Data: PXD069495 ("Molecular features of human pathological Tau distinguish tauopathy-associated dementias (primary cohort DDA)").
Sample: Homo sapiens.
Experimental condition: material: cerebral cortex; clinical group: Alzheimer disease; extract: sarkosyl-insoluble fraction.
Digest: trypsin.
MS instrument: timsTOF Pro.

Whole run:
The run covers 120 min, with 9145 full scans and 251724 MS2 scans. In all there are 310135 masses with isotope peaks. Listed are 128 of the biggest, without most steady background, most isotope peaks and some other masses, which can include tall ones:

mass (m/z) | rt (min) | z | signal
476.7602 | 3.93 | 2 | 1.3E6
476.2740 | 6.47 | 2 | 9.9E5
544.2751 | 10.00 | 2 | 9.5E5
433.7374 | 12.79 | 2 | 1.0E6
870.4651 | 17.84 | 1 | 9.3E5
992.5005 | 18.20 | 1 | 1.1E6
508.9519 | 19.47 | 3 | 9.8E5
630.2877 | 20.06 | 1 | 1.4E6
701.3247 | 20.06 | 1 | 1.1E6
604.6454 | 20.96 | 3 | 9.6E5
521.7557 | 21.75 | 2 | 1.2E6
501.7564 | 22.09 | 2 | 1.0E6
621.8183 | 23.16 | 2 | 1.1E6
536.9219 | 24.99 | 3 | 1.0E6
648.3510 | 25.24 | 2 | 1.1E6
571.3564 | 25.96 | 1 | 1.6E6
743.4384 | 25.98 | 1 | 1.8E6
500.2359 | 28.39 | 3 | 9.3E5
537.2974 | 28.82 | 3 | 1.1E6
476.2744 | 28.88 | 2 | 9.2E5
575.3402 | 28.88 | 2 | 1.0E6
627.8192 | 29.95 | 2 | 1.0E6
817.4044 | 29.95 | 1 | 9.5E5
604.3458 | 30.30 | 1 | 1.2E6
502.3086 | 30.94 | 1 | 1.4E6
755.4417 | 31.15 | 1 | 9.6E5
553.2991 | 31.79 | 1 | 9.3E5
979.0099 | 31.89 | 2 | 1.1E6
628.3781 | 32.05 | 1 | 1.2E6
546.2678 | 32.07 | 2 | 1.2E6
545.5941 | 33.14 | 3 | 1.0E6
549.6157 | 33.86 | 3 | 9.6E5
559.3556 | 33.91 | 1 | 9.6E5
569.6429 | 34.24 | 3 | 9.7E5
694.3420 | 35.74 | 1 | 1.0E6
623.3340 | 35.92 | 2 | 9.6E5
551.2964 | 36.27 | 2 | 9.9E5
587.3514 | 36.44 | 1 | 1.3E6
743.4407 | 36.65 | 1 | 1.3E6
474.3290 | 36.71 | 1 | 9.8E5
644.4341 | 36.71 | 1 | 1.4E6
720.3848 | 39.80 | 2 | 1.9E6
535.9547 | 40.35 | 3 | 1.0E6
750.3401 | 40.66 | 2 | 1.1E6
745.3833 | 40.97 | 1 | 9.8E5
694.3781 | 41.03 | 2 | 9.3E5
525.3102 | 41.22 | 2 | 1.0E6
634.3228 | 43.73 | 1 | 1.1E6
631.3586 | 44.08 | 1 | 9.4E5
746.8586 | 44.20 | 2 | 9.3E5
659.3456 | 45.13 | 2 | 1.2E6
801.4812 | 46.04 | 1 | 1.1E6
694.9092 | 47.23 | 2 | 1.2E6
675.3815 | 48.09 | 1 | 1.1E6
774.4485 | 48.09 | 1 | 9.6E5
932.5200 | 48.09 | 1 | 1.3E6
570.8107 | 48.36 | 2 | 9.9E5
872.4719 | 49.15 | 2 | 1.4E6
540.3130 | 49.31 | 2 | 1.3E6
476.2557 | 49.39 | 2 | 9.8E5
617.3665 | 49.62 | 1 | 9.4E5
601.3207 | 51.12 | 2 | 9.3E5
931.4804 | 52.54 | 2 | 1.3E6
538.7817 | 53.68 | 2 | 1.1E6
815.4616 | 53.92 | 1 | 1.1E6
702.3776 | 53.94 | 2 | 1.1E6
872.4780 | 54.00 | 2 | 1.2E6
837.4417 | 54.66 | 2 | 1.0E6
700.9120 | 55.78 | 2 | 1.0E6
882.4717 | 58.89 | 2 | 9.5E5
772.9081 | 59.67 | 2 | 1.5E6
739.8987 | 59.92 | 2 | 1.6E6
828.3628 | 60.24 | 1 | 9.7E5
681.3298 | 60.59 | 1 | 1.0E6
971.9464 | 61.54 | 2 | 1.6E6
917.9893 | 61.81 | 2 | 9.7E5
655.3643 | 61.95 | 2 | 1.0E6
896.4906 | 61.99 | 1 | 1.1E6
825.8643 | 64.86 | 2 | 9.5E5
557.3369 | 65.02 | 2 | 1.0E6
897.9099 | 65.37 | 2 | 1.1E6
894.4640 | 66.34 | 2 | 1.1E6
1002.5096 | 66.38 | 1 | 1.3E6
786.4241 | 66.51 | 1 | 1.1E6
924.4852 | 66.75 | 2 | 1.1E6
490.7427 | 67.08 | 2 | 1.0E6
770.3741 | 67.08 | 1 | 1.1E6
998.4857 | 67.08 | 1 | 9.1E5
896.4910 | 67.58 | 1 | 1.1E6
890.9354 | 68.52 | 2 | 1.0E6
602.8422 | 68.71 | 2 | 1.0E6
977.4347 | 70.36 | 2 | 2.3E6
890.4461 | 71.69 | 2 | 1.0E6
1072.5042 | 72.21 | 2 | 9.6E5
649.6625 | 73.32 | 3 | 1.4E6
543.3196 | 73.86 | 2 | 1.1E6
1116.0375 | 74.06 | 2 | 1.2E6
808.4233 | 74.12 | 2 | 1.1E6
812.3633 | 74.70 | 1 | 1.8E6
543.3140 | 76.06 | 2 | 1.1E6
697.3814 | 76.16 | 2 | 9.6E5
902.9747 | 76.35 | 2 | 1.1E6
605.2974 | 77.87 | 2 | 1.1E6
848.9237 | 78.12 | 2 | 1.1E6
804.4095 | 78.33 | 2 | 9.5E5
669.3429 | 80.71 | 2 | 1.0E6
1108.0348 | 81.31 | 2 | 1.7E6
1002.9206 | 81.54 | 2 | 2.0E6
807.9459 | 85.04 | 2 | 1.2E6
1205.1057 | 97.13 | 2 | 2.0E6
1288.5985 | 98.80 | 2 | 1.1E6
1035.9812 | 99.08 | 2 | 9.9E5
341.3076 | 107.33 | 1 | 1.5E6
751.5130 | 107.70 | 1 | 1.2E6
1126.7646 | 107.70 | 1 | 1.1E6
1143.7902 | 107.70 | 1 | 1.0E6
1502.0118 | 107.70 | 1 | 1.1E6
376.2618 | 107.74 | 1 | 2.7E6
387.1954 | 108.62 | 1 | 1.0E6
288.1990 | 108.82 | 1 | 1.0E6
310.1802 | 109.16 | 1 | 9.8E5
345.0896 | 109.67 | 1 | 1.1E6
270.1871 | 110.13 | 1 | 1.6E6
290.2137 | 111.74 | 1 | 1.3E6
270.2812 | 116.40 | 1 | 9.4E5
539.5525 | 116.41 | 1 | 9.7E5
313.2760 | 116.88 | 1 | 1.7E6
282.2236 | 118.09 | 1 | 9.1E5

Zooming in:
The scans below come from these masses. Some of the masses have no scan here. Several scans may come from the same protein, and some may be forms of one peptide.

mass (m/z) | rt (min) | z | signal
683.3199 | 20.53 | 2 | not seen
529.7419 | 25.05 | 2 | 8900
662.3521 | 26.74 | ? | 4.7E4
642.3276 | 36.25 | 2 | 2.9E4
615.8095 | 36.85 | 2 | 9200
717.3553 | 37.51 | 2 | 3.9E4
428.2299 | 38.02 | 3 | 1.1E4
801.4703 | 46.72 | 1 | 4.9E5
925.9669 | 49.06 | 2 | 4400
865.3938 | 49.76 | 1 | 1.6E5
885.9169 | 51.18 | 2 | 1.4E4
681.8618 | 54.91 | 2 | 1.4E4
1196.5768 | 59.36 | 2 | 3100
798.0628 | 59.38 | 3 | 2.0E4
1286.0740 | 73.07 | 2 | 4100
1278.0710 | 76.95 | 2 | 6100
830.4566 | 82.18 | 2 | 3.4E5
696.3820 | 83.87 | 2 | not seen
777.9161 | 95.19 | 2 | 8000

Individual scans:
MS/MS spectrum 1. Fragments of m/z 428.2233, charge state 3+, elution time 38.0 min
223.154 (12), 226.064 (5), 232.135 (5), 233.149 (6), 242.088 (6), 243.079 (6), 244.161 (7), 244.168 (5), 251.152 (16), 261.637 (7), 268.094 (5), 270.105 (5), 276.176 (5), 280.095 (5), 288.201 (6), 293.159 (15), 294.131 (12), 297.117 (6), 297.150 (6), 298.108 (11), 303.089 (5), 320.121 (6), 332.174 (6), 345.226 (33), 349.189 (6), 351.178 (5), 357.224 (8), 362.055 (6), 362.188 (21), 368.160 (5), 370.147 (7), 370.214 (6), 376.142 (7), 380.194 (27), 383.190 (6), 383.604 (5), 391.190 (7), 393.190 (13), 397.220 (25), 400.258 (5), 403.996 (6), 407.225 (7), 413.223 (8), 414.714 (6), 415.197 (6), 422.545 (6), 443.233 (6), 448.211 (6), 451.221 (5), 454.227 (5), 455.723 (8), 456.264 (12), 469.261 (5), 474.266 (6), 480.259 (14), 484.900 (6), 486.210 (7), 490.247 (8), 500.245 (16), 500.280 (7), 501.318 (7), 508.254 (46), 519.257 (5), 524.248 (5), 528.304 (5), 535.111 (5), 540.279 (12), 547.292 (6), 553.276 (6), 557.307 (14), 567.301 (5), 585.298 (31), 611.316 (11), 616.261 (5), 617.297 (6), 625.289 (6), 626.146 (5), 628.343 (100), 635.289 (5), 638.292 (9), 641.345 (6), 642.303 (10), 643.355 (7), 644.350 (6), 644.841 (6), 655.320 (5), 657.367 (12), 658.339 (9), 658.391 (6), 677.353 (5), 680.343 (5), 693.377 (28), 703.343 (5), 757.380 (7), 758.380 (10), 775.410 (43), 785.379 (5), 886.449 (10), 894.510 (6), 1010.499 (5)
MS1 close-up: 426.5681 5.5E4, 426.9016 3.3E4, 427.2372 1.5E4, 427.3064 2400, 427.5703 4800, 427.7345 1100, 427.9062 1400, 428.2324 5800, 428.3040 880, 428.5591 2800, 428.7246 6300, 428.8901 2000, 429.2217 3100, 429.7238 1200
Match: HLEQFAT[-18.0106]EGLR 80% or HLEQFATE[-18.0106]GLR 10%
Protein: Phospholipid-transporting ATPase IA (ATP8A1, Q9Y2Q0)
Annotated peaks for the first candidate: 223.154 is a2; 251.152 is b2; 288.201 is y2; 345.226 is y3; 362.188 is b3-18; 380.194 is b3; 422.545 is prec-17^3+; 443.233 is y8-18^2+; 456.264 is y4-18; 474.266 is y4; 480.259 is a4; 490.247 is b4-18; 508.254 is b4; 540.279 is y5-17; 557.307 is y5; 611.316 is y6-17; 628.343 is y6; 638.292 is b5-17; 655.320 is b5; 758.380 is y7-17; 775.410 is y7; 886.449 is y8-17

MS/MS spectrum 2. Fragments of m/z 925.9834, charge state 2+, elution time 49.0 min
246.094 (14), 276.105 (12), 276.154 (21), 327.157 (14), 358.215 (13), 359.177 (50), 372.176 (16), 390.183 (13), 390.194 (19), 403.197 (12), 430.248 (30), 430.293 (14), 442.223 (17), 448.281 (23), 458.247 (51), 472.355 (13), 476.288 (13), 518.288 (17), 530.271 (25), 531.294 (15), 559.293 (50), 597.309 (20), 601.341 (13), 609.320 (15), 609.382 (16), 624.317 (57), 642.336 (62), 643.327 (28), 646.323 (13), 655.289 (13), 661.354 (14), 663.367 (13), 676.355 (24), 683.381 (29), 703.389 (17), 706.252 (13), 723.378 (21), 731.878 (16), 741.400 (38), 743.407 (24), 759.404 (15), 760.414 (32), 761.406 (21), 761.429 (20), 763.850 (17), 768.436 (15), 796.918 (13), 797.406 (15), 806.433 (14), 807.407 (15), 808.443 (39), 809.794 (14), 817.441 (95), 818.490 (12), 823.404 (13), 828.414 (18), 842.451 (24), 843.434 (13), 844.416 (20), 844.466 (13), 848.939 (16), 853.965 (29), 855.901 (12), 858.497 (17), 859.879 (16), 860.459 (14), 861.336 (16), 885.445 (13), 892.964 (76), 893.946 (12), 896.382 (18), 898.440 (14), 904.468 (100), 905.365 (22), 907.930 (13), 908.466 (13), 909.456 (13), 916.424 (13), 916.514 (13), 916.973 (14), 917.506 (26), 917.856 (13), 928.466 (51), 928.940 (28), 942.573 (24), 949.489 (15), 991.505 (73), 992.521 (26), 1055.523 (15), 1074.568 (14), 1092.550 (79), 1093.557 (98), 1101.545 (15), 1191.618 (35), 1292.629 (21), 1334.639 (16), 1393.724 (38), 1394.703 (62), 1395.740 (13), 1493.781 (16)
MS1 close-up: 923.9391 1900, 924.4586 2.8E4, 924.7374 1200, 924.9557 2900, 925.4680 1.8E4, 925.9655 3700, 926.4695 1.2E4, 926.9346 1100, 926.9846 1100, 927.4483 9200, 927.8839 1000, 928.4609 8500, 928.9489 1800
Match: AC[+71.0371]LVTTVTSSGPSQSTIK 99%
Protein: WD repeat-containing protein 11 (WDR11, Q9BZH6)
Annotated peaks: 246.094 is b2; 359.177 is b3; 430.248 is a4; 448.281 is y4; 458.247 is b4; 531.294 is a5; 559.293 is b5; 642.336 is b6-18; 663.367 is y6; 741.400 is b7-18; 743.407 is y7-17; 759.404 is b7; 760.414 is y7; 817.441 is y8; 842.451 is b8-18; 860.459 is b8; 904.468 is y9; 916.973 is prec-18^2+; 991.505 is y10; 1092.550 is y11; 1093.557 is y11 iso1; 1191.618 is y12; 1393.724 is y14

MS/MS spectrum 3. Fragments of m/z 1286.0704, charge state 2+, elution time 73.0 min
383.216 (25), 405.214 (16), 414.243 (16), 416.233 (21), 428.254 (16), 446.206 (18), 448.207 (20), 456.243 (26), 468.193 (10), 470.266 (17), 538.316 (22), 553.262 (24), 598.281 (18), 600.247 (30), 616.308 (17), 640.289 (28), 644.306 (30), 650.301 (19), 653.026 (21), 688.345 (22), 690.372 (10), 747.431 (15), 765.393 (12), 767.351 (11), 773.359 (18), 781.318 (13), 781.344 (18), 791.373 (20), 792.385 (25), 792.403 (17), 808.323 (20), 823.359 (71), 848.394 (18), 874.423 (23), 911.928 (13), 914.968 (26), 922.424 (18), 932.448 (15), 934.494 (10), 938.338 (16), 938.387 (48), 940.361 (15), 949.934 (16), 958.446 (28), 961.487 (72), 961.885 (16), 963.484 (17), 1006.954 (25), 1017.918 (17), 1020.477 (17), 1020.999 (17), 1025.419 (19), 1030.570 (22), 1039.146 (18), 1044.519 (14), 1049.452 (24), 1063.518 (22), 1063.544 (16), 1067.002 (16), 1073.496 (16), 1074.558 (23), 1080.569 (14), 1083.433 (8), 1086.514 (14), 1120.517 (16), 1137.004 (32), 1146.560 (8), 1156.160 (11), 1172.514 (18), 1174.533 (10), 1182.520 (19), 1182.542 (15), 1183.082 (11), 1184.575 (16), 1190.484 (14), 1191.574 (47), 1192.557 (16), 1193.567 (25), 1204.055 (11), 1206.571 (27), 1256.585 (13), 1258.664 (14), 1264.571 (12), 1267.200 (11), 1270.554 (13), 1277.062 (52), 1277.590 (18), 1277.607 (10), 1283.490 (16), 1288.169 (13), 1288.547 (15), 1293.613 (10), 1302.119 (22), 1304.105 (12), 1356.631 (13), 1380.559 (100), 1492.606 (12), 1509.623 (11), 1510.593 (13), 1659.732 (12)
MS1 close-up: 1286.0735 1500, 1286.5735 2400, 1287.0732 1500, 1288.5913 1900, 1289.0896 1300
Match: GELLGC[+71.0371]FGLTEPNSGSDPSSM[+15.9949]ETR 90%
Protein: Glutaryl-CoA dehydrogenase, mitochondrial (GCDH, Q92947)
Annotated peaks: 405.214 is y3; 470.266 is b5; 616.308 is a6; 644.306 is b6; 773.359 is b7-18; 791.373 is b7; 823.359 is y7; 848.394 is b8; 938.387 is y8; 961.487 is b9; 1025.419 is y9; 1044.519 is b10-18; 1191.574 is b11; 1277.062 is prec-18^2+; 1380.559 is y13; 1492.606 is y14-17; 1509.623 is y14

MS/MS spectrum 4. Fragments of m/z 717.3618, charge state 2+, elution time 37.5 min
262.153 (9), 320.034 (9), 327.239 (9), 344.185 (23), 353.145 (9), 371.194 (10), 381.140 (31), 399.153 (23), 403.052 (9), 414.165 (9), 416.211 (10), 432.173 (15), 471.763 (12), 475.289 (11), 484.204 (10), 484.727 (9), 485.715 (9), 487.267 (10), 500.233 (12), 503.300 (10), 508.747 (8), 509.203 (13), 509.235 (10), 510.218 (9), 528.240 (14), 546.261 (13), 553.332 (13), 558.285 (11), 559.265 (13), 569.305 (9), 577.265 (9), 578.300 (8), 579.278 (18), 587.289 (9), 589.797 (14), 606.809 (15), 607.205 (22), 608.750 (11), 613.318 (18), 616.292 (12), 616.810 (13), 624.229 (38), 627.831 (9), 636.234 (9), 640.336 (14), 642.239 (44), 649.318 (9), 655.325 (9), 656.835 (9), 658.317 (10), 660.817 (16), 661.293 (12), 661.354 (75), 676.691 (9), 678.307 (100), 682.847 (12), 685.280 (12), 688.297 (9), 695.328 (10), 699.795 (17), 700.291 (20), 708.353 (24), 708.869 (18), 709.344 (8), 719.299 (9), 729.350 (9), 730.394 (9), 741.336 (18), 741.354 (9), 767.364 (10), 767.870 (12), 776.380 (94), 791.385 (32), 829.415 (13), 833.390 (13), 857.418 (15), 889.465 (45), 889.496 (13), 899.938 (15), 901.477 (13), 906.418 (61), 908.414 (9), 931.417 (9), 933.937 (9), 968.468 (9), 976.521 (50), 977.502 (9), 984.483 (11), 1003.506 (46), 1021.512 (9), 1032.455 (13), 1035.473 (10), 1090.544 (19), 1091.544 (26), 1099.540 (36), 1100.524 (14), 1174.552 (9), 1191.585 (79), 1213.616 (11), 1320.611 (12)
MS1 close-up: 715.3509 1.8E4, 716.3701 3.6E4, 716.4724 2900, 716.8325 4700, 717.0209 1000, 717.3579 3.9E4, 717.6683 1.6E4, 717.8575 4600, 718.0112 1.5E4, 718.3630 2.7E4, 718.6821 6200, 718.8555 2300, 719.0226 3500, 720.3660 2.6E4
Match: IETSNLDGETNLK 99%
Protein: Phospholipid-transporting ATPase IA (ATP8A1, Q9Y2Q0)
Annotated peaks: 344.185 is b3; 432.173 is internal-ETSN; 475.289 is y4; 587.289 is y11-18^2+; 640.336 is b6-18; 660.817 is y12^2+; 661.354 is y6; 708.353 is prec-18^2+; 776.380 is y7; 889.465 is y8; 1003.506 is y9; 1090.544 is y10; 1174.552 is y11-17; 1191.585 is y11

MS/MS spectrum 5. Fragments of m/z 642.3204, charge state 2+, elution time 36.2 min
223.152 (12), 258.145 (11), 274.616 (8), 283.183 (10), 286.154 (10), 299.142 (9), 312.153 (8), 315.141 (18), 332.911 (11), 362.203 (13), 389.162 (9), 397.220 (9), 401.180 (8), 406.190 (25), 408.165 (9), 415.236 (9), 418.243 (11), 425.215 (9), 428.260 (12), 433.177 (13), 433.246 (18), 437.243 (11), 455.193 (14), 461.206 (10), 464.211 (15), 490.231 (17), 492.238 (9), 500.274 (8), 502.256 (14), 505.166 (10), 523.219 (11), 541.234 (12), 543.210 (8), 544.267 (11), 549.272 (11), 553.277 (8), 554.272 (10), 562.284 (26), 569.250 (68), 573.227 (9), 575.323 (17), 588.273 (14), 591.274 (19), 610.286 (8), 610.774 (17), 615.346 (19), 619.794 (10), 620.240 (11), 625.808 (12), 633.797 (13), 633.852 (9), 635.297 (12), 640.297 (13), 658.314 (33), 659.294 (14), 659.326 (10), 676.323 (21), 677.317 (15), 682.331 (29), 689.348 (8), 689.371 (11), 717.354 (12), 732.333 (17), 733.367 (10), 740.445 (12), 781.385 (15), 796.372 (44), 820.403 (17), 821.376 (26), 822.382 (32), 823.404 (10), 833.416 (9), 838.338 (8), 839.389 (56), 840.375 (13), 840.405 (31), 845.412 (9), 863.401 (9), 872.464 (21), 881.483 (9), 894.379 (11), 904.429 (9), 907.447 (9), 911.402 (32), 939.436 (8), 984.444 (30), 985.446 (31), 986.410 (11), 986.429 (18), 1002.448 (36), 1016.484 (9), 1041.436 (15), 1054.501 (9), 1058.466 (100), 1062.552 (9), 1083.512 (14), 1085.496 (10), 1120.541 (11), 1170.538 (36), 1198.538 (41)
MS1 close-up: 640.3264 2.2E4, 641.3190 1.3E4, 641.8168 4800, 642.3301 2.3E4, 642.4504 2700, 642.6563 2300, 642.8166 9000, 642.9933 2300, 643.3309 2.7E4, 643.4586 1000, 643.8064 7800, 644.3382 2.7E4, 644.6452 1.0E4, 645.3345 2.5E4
Match: none found

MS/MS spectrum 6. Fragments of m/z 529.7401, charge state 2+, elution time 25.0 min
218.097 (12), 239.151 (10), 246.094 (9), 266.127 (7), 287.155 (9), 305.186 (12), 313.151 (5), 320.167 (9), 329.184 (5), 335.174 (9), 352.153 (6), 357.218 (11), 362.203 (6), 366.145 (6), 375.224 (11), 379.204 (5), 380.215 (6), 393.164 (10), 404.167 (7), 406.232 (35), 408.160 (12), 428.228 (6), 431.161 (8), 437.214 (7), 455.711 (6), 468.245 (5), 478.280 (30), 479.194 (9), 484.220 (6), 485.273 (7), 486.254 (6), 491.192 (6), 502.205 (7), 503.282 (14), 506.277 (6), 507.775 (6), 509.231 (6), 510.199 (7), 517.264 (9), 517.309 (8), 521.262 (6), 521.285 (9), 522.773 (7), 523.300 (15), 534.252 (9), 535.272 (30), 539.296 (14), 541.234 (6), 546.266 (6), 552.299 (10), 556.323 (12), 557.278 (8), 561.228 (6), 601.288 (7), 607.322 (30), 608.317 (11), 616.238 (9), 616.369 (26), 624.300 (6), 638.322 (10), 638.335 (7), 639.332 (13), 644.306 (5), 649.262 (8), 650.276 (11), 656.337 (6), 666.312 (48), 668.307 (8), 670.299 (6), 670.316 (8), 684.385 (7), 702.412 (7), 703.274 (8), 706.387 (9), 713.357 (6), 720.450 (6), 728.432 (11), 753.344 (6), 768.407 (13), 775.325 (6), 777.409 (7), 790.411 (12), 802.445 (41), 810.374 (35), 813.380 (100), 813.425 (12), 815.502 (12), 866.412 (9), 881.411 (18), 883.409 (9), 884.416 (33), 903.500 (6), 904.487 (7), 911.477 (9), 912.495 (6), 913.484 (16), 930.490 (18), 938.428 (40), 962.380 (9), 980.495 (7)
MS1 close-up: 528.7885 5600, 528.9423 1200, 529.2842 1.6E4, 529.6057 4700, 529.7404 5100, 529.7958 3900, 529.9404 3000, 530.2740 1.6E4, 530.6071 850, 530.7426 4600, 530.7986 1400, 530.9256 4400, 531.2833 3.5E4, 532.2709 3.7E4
Match: C[+71.0371]AFMETSAK 99%
Protein: GTP-binding protein Di-Ras1 (DIRAS1, O95057) (or a close relative)
Annotated peaks: 218.097 is a2; 246.094 is b2; 305.186 is y3; 393.164 is b3; 406.232 is y4; 408.160 is internal-FME; 479.194 is internal-AFME; 517.264 is y5-18; 535.272 is y5; 666.312 is y6; 813.380 is y7; 866.412 is y8-18; 884.416 is y8
Likely interfering peptide: KQWLQEVK (2+), giving 375.224 is y3; 503.282 is y4; 556.323 is b4; 616.369 is y5; 684.385 is b5; 802.445 is y6; 813.425 is b6; 912.495 is b7

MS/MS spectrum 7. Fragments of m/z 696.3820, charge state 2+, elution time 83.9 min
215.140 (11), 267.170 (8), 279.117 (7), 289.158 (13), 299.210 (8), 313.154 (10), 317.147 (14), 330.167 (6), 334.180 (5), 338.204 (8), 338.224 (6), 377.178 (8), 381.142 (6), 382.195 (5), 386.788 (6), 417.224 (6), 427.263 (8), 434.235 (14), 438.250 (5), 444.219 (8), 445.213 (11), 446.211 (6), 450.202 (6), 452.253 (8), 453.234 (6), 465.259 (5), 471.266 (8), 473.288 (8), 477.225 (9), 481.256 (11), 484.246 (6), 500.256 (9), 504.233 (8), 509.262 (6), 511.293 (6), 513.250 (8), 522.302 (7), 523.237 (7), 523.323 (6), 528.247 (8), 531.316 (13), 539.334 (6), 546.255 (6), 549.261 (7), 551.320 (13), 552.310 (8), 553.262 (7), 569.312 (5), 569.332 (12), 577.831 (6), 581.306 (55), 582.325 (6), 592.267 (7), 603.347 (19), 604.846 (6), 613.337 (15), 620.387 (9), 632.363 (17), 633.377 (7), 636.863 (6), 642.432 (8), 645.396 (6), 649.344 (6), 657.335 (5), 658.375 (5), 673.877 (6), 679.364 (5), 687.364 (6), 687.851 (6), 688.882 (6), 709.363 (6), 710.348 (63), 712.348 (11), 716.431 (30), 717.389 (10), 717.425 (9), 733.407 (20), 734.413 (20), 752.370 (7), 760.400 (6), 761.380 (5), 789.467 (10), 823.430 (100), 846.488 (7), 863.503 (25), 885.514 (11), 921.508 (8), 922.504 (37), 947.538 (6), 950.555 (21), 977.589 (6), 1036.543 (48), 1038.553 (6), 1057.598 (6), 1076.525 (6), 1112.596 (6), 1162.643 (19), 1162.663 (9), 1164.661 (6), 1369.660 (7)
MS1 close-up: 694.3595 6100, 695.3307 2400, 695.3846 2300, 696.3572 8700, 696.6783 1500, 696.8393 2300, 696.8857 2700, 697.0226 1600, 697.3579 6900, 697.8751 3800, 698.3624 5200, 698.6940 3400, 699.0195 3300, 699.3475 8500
Match: ELLNVLEFTSAR 99%
Protein: Phospholipid-transporting ATPase IA (ATP8A1, Q9Y2Q0)
Annotated peaks: 215.140 is a2; 338.204 is b3-18; 434.235 is y4; 452.253 is b4-18; 453.234 is b4-17; 551.320 is b5-18; 552.310 is b5-17; 569.332 is b5; 581.306 is y5; 710.348 is y6; 823.430 is y7; 922.504 is y8; 1036.543 is y9

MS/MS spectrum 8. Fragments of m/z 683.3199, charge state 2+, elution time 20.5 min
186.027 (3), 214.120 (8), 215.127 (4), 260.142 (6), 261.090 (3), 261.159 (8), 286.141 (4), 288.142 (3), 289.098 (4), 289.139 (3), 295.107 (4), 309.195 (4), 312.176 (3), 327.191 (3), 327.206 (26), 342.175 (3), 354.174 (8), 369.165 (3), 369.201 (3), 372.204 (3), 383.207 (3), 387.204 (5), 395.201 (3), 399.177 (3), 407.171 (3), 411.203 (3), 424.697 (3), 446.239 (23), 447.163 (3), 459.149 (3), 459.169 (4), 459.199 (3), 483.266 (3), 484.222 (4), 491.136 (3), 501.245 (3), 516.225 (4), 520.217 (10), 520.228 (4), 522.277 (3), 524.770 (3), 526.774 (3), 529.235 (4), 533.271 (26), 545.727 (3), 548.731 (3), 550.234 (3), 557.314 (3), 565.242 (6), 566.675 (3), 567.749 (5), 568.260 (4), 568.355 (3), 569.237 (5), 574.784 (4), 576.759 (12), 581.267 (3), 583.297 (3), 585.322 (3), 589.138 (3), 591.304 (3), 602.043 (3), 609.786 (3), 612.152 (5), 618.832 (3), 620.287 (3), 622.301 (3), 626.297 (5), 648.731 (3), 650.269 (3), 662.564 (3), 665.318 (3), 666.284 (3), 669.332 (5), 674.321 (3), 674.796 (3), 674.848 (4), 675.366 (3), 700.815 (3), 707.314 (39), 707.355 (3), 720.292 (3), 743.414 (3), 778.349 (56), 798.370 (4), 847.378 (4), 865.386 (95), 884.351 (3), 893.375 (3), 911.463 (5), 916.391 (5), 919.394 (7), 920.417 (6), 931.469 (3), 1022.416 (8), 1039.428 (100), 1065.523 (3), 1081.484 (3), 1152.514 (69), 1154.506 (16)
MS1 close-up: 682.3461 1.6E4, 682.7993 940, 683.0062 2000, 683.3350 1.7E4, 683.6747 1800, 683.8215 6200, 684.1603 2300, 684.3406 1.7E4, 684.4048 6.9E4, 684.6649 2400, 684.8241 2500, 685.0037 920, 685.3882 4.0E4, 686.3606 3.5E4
Match: NVLC[+71.0371]SAC[+71.0371]SGQGGK 99%
Protein: DnaJ homolog subfamily A member 2 (DNAJA2, O60884)
Annotated peaks: 214.120 is b2; 261.159 is y3; 309.195 is b3-18; 327.206 is b3; 387.204 is internal-VLC[+71.0371]; 446.239 is y5; 447.163 is internal-C[+71.0371]SGQ; 484.222 is b4-17; 501.245 is b4; 520.217 is y10^2+; 533.271 is y6; 567.749 is y11-18^2+; 576.759 is y11^2+; 626.297 is y12^2+; 674.321 is prec-18^2+; 674.796 is prec-17^2+; 707.314 is y7; 778.349 is y8; 847.378 is y9-18; 865.386 is y9; 1022.416 is y10-17; 1039.428 is y10; 1152.514 is y11

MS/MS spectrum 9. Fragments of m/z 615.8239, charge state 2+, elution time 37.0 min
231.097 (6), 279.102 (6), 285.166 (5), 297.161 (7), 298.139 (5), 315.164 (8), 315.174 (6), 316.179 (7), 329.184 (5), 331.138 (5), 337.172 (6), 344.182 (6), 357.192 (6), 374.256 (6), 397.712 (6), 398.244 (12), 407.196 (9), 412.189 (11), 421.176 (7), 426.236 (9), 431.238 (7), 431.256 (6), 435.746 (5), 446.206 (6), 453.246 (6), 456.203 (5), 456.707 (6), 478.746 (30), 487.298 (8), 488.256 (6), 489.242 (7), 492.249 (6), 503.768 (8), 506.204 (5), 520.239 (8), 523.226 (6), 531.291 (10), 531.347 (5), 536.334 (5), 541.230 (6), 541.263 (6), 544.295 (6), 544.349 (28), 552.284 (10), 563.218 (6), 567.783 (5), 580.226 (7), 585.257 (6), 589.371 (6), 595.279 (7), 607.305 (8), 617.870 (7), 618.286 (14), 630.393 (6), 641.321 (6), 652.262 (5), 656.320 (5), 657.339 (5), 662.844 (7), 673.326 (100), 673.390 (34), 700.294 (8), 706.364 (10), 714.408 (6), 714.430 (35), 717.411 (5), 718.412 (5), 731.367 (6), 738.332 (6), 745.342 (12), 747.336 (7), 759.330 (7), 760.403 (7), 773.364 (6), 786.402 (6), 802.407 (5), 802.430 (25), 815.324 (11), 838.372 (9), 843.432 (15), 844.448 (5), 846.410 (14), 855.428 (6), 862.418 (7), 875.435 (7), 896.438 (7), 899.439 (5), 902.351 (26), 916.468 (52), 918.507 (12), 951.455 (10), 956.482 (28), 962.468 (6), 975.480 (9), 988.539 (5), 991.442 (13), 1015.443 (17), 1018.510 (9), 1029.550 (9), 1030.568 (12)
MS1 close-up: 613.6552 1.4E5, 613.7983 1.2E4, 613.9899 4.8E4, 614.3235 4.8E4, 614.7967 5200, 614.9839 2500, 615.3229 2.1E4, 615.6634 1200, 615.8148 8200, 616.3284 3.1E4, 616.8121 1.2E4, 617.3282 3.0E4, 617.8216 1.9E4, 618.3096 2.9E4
Match: SNLNEELGQVK 99%
Protein: Phospholipid-transporting ATPase IA (ATP8A1, Q9Y2Q0) (or a close relative)
Annotated peaks: 297.161 is b3-18; 298.139 is b3-17; 315.164 is b3; 412.189 is b4-17; 431.256 is y4; 541.230 is b5-17; 544.349 is y5; 607.305 is prec-17^2+; 673.390 is y6; 802.430 is y7; 899.439 is y8-17; 916.468 is y8; 1029.550 is y9

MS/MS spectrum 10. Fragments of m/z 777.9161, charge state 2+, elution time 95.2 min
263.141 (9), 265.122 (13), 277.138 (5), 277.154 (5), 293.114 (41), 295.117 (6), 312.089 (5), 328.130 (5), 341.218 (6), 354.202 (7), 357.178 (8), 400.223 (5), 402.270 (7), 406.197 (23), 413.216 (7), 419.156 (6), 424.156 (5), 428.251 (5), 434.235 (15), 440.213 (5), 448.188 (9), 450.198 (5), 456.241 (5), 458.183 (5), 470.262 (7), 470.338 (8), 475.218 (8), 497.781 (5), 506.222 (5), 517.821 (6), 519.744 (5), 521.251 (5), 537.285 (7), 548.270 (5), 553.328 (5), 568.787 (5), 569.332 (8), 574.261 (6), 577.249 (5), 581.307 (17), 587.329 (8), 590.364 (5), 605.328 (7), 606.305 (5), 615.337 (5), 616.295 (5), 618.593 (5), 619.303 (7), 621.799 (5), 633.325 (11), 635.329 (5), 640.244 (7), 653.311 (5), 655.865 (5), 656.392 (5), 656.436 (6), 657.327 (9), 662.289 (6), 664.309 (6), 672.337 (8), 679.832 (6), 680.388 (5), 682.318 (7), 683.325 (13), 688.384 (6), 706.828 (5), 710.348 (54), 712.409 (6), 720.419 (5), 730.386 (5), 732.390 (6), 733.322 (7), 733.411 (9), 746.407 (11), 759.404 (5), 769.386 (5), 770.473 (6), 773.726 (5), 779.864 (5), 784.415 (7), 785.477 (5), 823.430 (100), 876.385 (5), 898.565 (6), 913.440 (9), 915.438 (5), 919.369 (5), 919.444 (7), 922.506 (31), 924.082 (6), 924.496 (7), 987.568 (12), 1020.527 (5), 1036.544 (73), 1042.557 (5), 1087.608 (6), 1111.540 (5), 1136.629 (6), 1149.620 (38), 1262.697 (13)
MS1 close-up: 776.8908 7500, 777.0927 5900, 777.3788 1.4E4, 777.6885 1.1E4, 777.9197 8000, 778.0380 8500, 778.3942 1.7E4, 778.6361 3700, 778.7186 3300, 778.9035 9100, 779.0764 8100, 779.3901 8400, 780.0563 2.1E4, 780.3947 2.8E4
Compared with scan 7, the neutral mass is about 163.07 Da heavier. Recurring here: that scan's y4, y5, y6, y7, y8 and y9. Moved by the same mass: scan 7's b5 to 732.390 (b6 here).
Match: YELLNVLEFTSAR 99%
Protein: Phospholipid-transporting ATPase IA (ATP8A1, Q9Y2Q0)
Annotated peaks: 265.122 is a2; 293.114 is b2; 341.218 is internal-LLN; 406.197 is b3; 434.235 is y4; 470.262 is internal-ELLN; 581.307 is y5; 605.328 is a5; 616.295 is b5-17; 633.325 is b5; 710.348 is y6; 732.390 is b6; 769.386 is prec-17^2+; 823.430 is y7; 922.506 is y8; 1036.544 is y9; 1149.620 is y10; 1262.697 is y11

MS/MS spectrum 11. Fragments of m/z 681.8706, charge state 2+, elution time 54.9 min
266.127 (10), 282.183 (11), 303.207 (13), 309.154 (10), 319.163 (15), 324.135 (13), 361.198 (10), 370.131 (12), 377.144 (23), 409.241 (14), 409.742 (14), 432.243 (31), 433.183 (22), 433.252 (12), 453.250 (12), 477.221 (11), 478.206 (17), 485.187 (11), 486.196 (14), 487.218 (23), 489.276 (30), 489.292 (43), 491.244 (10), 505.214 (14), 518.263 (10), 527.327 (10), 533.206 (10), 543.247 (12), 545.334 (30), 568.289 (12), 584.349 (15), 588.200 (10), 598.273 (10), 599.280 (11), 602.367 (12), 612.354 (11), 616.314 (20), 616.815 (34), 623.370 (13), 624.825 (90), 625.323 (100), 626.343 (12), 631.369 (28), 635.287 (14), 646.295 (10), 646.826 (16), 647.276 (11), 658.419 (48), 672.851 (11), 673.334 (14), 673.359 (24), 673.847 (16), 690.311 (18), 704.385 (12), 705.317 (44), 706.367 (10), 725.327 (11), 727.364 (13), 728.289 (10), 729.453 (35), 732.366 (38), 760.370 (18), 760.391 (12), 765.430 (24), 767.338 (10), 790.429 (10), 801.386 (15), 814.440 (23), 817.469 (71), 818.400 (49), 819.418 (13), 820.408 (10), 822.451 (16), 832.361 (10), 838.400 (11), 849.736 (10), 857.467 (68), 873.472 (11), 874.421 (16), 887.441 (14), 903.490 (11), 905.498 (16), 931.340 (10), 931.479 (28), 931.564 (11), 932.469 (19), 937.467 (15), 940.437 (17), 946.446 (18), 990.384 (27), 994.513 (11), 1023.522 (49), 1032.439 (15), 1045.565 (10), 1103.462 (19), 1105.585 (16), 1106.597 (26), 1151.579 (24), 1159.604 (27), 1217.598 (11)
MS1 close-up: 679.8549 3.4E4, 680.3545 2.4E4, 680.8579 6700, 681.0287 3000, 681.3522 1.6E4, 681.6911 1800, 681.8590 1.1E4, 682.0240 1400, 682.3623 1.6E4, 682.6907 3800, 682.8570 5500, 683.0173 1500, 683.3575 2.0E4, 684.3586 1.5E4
Match: KENDFALIIDGK 99%
Protein: Phospholipid-transporting ATPase IA (ATP8A1, Q9Y2Q0)
Annotated peaks: 319.163 is y3; 377.144 is internal-NDF; 432.243 is y4; 487.218 is b4; 527.327 is y5-18; 545.334 is y5; 658.419 is y6; 672.851 is prec-18^2+; 673.359 is prec-17^2+; 705.317 is b6; 729.453 is y7; 801.386 is b7-17; 818.400 is b7; 931.479 is b8; 1105.585 is y10; 1159.604 is b10; 1217.598 is y11-17

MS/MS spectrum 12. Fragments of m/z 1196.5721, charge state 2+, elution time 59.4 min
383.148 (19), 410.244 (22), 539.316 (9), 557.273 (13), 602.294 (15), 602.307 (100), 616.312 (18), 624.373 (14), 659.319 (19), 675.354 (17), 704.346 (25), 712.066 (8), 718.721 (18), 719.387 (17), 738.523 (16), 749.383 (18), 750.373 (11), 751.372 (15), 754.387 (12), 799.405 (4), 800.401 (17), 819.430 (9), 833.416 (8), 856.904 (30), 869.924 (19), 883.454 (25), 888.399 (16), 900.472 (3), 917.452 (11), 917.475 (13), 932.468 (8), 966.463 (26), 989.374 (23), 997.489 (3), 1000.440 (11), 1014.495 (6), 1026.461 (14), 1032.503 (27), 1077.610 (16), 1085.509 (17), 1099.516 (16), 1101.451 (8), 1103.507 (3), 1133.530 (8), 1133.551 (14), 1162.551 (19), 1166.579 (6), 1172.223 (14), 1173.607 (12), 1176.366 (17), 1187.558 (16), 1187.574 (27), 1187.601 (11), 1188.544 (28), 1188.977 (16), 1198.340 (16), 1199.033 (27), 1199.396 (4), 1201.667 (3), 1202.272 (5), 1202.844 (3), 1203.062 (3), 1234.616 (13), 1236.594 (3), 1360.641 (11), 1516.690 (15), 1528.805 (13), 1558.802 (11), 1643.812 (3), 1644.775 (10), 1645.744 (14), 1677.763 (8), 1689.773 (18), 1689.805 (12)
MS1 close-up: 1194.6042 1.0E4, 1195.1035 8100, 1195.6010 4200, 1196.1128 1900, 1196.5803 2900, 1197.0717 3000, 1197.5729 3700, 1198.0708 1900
Match: SVC[+71.0371]TLQITDTTGSHQFPAMQR 90%
Protein: GTP-binding protein Di-Ras1 (DIRAS1, O95057)
Annotated peaks: 557.273 is b5-18; 602.307 is y5; 749.383 is y6; 799.405 is b7-17; 917.475 is b8; 1014.495 is y8; 1032.503 is b9; 1133.551 is b10; 1187.574 is prec-18^2+; 1360.641 is y12; 1689.805 is y15

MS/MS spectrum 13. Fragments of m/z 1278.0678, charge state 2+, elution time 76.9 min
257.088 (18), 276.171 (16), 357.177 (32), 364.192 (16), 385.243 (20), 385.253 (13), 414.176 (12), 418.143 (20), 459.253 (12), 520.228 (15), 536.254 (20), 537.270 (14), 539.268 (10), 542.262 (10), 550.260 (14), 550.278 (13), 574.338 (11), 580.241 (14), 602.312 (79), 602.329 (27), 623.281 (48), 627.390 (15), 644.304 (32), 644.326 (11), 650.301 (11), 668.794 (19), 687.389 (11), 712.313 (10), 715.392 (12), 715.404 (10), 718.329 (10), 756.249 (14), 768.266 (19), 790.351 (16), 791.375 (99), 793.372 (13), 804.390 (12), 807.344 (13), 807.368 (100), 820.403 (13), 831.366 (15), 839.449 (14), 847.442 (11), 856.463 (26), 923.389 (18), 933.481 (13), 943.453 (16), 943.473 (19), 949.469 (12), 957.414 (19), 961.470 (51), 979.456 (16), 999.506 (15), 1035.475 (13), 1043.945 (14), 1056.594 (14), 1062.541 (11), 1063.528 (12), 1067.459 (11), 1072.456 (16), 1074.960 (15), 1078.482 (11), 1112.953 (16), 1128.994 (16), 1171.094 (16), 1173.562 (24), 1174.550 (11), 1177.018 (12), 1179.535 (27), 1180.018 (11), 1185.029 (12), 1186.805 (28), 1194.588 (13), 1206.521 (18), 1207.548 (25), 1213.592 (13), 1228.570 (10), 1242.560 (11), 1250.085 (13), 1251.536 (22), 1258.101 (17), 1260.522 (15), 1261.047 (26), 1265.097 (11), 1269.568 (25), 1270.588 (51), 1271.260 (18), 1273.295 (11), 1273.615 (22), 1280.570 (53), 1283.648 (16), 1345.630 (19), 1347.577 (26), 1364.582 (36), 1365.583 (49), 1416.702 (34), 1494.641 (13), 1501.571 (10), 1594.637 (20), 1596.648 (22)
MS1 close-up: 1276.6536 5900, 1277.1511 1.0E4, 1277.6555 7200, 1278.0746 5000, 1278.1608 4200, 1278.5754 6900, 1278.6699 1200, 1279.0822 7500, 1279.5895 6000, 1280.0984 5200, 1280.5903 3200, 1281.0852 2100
Compared with scan 3, the neutral mass is about 16.01 Da lighter. Shared peaks include scan 3's b6, b7 and b9. Moved by the same mass: scan 3's y7 to 807.368, y13 to 1364.582.
Match: GELLGC[+71.0371]FGLTEPNSGSDPSSMETR 90%
Protein: Glutaryl-CoA dehydrogenase, mitochondrial (GCDH, Q92947)
Annotated peaks: 276.171 is y2; 536.254 is y4; 623.281 is y5; 644.304 is b6; 790.351 is y7-17; 791.375 is b7; 807.368 is y7; 933.481 is a9; 943.473 is b9-18; 961.470 is b9; 1062.541 is b10; 1173.562 is b11-18; 1185.029 is y22^2+; 1269.568 is prec-17^2+; 1364.582 is y13; 1365.583 is y13 iso1; 1594.637 is y15

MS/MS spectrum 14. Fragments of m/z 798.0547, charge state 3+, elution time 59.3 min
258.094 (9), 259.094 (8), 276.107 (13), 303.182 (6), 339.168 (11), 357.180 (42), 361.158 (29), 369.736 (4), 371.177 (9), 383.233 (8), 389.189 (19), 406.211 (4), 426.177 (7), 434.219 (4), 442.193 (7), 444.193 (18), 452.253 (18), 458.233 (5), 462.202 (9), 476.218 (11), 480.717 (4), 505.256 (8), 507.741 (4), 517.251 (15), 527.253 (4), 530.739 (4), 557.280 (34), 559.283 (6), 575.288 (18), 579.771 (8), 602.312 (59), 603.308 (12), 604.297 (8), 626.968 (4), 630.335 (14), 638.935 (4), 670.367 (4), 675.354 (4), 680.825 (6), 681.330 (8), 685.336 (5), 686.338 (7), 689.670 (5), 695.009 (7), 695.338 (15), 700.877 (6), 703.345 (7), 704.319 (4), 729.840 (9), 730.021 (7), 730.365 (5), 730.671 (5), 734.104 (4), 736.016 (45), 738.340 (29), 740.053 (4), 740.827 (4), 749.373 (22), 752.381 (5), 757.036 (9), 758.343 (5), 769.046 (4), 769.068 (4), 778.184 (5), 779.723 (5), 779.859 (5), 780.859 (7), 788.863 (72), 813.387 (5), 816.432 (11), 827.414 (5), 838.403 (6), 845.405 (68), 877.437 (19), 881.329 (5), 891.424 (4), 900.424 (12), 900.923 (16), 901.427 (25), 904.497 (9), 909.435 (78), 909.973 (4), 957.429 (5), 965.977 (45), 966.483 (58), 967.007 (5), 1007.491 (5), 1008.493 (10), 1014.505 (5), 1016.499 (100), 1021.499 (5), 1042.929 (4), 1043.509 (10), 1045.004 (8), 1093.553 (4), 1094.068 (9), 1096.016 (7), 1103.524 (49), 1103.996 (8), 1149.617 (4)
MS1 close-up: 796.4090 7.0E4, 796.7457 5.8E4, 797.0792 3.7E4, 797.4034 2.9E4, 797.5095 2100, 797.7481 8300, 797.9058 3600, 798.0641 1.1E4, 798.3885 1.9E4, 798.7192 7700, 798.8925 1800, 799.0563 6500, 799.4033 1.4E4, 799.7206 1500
Same neutral mass as scan 12, in a different charge state and at about the same time. Recurring here: that scan's y5, y6 and y8.
Match: SVC[+71.0371]TLQITDTTGSHQFPAMQR 99%
Protein: GTP-binding protein Di-Ras1 (DIRAS1, O95057)
Annotated peaks: 303.182 is y2; 361.158 is b3; 371.177 is internal-C[+71.0371]TL-18; 389.189 is internal-C[+71.0371]TL; 434.219 is y3; 444.193 is b4-18; 462.202 is b4; 505.256 is y4; 557.280 is b5-18; 575.288 is b5; 579.771 is y10^2+; 602.312 is y5; 675.354 is a6; 680.825 is y12^2+; 681.330 is y12^2+ iso1; 685.336 is b6-18; 703.345 is b6; 736.016 is y19^3+; 738.340 is y13^2+; 749.373 is y6; 769.046 is y20^3+; 779.859 is y14-18^2+; 788.863 is y14^2+; 813.387 is b15-18^2+; 816.432 is b7; 845.405 is y15^2+; 877.437 is y7; 900.424 is y16-18^2+; 900.923 is y16-17^2+; 901.427 is y16-17^2+ iso1; 909.435 is y16^2+; 965.977 is y17^2+; 966.483 is y17^2+ iso1; 1007.491 is y18-18^2+; 1014.505 is y8; 1016.499 is y18^2+; 1103.524 is y19^2+

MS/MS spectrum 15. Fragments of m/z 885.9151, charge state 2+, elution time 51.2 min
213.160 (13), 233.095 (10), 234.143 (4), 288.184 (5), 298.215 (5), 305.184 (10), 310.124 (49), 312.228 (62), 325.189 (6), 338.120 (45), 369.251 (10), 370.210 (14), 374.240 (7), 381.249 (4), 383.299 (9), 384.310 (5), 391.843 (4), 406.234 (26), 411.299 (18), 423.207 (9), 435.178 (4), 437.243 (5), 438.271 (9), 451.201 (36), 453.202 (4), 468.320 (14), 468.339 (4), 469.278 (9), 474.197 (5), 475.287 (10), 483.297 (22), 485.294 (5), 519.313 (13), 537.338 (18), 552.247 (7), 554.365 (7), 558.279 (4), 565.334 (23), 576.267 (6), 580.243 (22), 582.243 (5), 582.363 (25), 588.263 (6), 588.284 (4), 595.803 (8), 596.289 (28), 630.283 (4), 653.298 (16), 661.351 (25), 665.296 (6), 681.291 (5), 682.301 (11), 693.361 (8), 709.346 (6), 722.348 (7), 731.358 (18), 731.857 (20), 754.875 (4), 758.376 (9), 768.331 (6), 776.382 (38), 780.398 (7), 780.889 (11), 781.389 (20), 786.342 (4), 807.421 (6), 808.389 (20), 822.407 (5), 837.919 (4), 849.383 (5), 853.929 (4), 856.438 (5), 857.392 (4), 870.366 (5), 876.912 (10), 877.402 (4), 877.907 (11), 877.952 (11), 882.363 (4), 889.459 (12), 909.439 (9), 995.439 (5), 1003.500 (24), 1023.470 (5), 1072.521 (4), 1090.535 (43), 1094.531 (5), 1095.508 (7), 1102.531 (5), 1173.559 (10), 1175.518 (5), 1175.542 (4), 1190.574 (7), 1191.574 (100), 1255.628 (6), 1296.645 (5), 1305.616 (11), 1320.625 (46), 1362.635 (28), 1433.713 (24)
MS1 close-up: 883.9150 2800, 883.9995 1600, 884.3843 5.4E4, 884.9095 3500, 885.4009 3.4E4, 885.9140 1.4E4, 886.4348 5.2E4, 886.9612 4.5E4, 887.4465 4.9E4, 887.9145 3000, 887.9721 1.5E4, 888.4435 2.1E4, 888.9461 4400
Relative to scan 4, the neutral mass is about 337.11 Da heavier. Recurring here: that scan's y4, y6, y7, y8, y9, y10 and y11. Moved by the same mass: scan 4's b3 to 681.291 (b5 here).
Match: C[+71.0371]YIETSNLDGETNLK 99%
Protein: Phospholipid-transporting ATPase IA (ATP8A1, Q9Y2Q0)
Annotated peaks: 310.124 is a2; 338.120 is b2; 374.240 is y3; 423.207 is a3; 451.201 is b3; 475.287 is y4; 552.247 is a4; 580.243 is b4; 596.289 is y11^2+; 653.298 is a5; 661.351 is y6; 681.291 is b5; 758.376 is y7-18; 768.331 is b6; 776.382 is y7; 876.912 is prec-18^2+; 877.402 is prec-17^2+; 882.363 is b7; 889.459 is y8; 995.439 is b8; 1003.500 is y9; 1072.521 is y10-18; 1090.535 is y10; 1173.559 is y11-18; 1191.574 is y11; 1320.625 is y12; 1433.713 is y13

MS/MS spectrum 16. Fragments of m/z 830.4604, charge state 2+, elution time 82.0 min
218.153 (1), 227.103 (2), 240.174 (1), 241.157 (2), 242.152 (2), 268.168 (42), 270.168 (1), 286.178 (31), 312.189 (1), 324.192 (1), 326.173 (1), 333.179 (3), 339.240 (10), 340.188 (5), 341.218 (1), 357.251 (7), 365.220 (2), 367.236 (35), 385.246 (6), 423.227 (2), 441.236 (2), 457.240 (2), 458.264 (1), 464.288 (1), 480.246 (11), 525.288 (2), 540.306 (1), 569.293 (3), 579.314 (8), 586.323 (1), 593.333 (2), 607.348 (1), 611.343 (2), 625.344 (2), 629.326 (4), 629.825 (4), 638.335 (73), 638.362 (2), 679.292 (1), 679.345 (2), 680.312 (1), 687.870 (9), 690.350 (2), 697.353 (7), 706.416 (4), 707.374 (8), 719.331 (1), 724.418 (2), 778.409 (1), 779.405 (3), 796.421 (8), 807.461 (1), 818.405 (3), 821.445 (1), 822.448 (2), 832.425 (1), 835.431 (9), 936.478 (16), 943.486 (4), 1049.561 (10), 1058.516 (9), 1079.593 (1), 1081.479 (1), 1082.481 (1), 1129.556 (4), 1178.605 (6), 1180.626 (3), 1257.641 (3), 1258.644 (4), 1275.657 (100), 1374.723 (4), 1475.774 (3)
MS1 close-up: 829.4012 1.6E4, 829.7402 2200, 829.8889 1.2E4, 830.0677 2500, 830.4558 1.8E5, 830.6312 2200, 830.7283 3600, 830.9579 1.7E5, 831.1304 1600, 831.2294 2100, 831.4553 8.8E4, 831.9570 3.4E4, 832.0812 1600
Match: ALTVPELTQQVFDAK 99%
Protein: Tubulin beta chain (TUBB, P07437)
Annotated peaks: 218.153 is y2; 227.103 is internal-PE; 268.168 is b3-18; 286.178 is b3; 326.173 is internal-VPE; 333.179 is y3; 340.188 is internal-PEL; 357.251 is a4; 367.236 is b4-18; 385.246 is b4; 441.236 is internal-PELT; 457.240 is internal-TQQV; 464.288 is b5-18; 480.246 is y4; 525.288 is y9^2+; 569.293 is internal-PELTQ; 579.314 is y5; 593.333 is b6-18; 611.343 is b6; 629.326 is y11-18^2+; 629.825 is y11-17^2+; 638.335 is y11^2+; 679.345 is y12-17^2+; 687.870 is y12^2+; 690.350 is y6-17; 697.353 is internal-PELTQQ; 706.416 is b7-18; 707.374 is y6; 724.418 is b7; 807.461 is b8-18; 818.405 is y7-17; 821.445 is prec-18^2+; 835.431 is y7; 936.478 is y8; 1049.561 is y9; 1178.605 is y10; 1257.641 is y11-18; 1258.644 is y11-17; 1275.657 is y11; 1374.723 is y12; 1475.774 is y13

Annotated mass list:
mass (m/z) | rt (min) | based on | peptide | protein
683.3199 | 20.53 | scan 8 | NVLC[+71.0371]SAC[+71.0371]SGQGGK | DNAJA2
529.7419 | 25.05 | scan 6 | C[+71.0371]AFMETSAK | DIRAS1 (or a close relative)
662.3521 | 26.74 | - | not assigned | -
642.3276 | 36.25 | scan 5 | not assigned | -
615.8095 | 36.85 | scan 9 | SNLNEELGQVK | ATP8A1 (or a close relative)
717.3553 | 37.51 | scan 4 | IETSNLDGETNLK | ATP8A1
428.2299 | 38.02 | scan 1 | HLEQFAT[-18.0106]EGLR (site uncertain) | ATP8A1
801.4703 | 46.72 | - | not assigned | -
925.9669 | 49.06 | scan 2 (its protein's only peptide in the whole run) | AC[+71.0371]LVTTVTSSGPSQSTIK | WDR11 (rests on one peptide)
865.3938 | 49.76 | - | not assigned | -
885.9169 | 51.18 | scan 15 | C[+71.0371]YIETSNLDGETNLK | ATP8A1
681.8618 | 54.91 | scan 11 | KENDFALIIDGK | ATP8A1
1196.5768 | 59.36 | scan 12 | SVC[+71.0371]TLQITDTTGSHQFPAMQR | DIRAS1
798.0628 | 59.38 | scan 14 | SVC[+71.0371]TLQITDTTGSHQFPAMQR | DIRAS1
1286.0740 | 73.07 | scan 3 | GELLGC[+71.0371]FGLTEPNSGSDPSSM[+15.9949]ETR | GCDH
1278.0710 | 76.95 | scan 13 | GELLGC[+71.0371]FGLTEPNSGSDPSSMETR | GCDH
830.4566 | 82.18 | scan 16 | ALTVPELTQQVFDAK | TUBB
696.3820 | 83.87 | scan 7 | ELLNVLEFTSAR | ATP8A1
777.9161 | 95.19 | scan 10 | YELLNVLEFTSAR | ATP8A1

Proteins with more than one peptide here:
- Scans 1, 4, 7, 9, 10, 11 and 15: 7 peptides of Phospholipid-transporting ATPase IA (ATP8A1, Q9Y2Q0). These scans cover residues 181-195, 394-404, 541-553, 595-605 and 736-747 of its 1164 residues. 1 of the peptides could also come from a close relative.
- Scans 6, 12 and 14: 2 peptides of GTP-binding protein Di-Ras1 (DIRAS1, O95057). These scans cover residues 53-73 and 144-152 of its 198 residues. 1 of the peptides could also come from a close relative.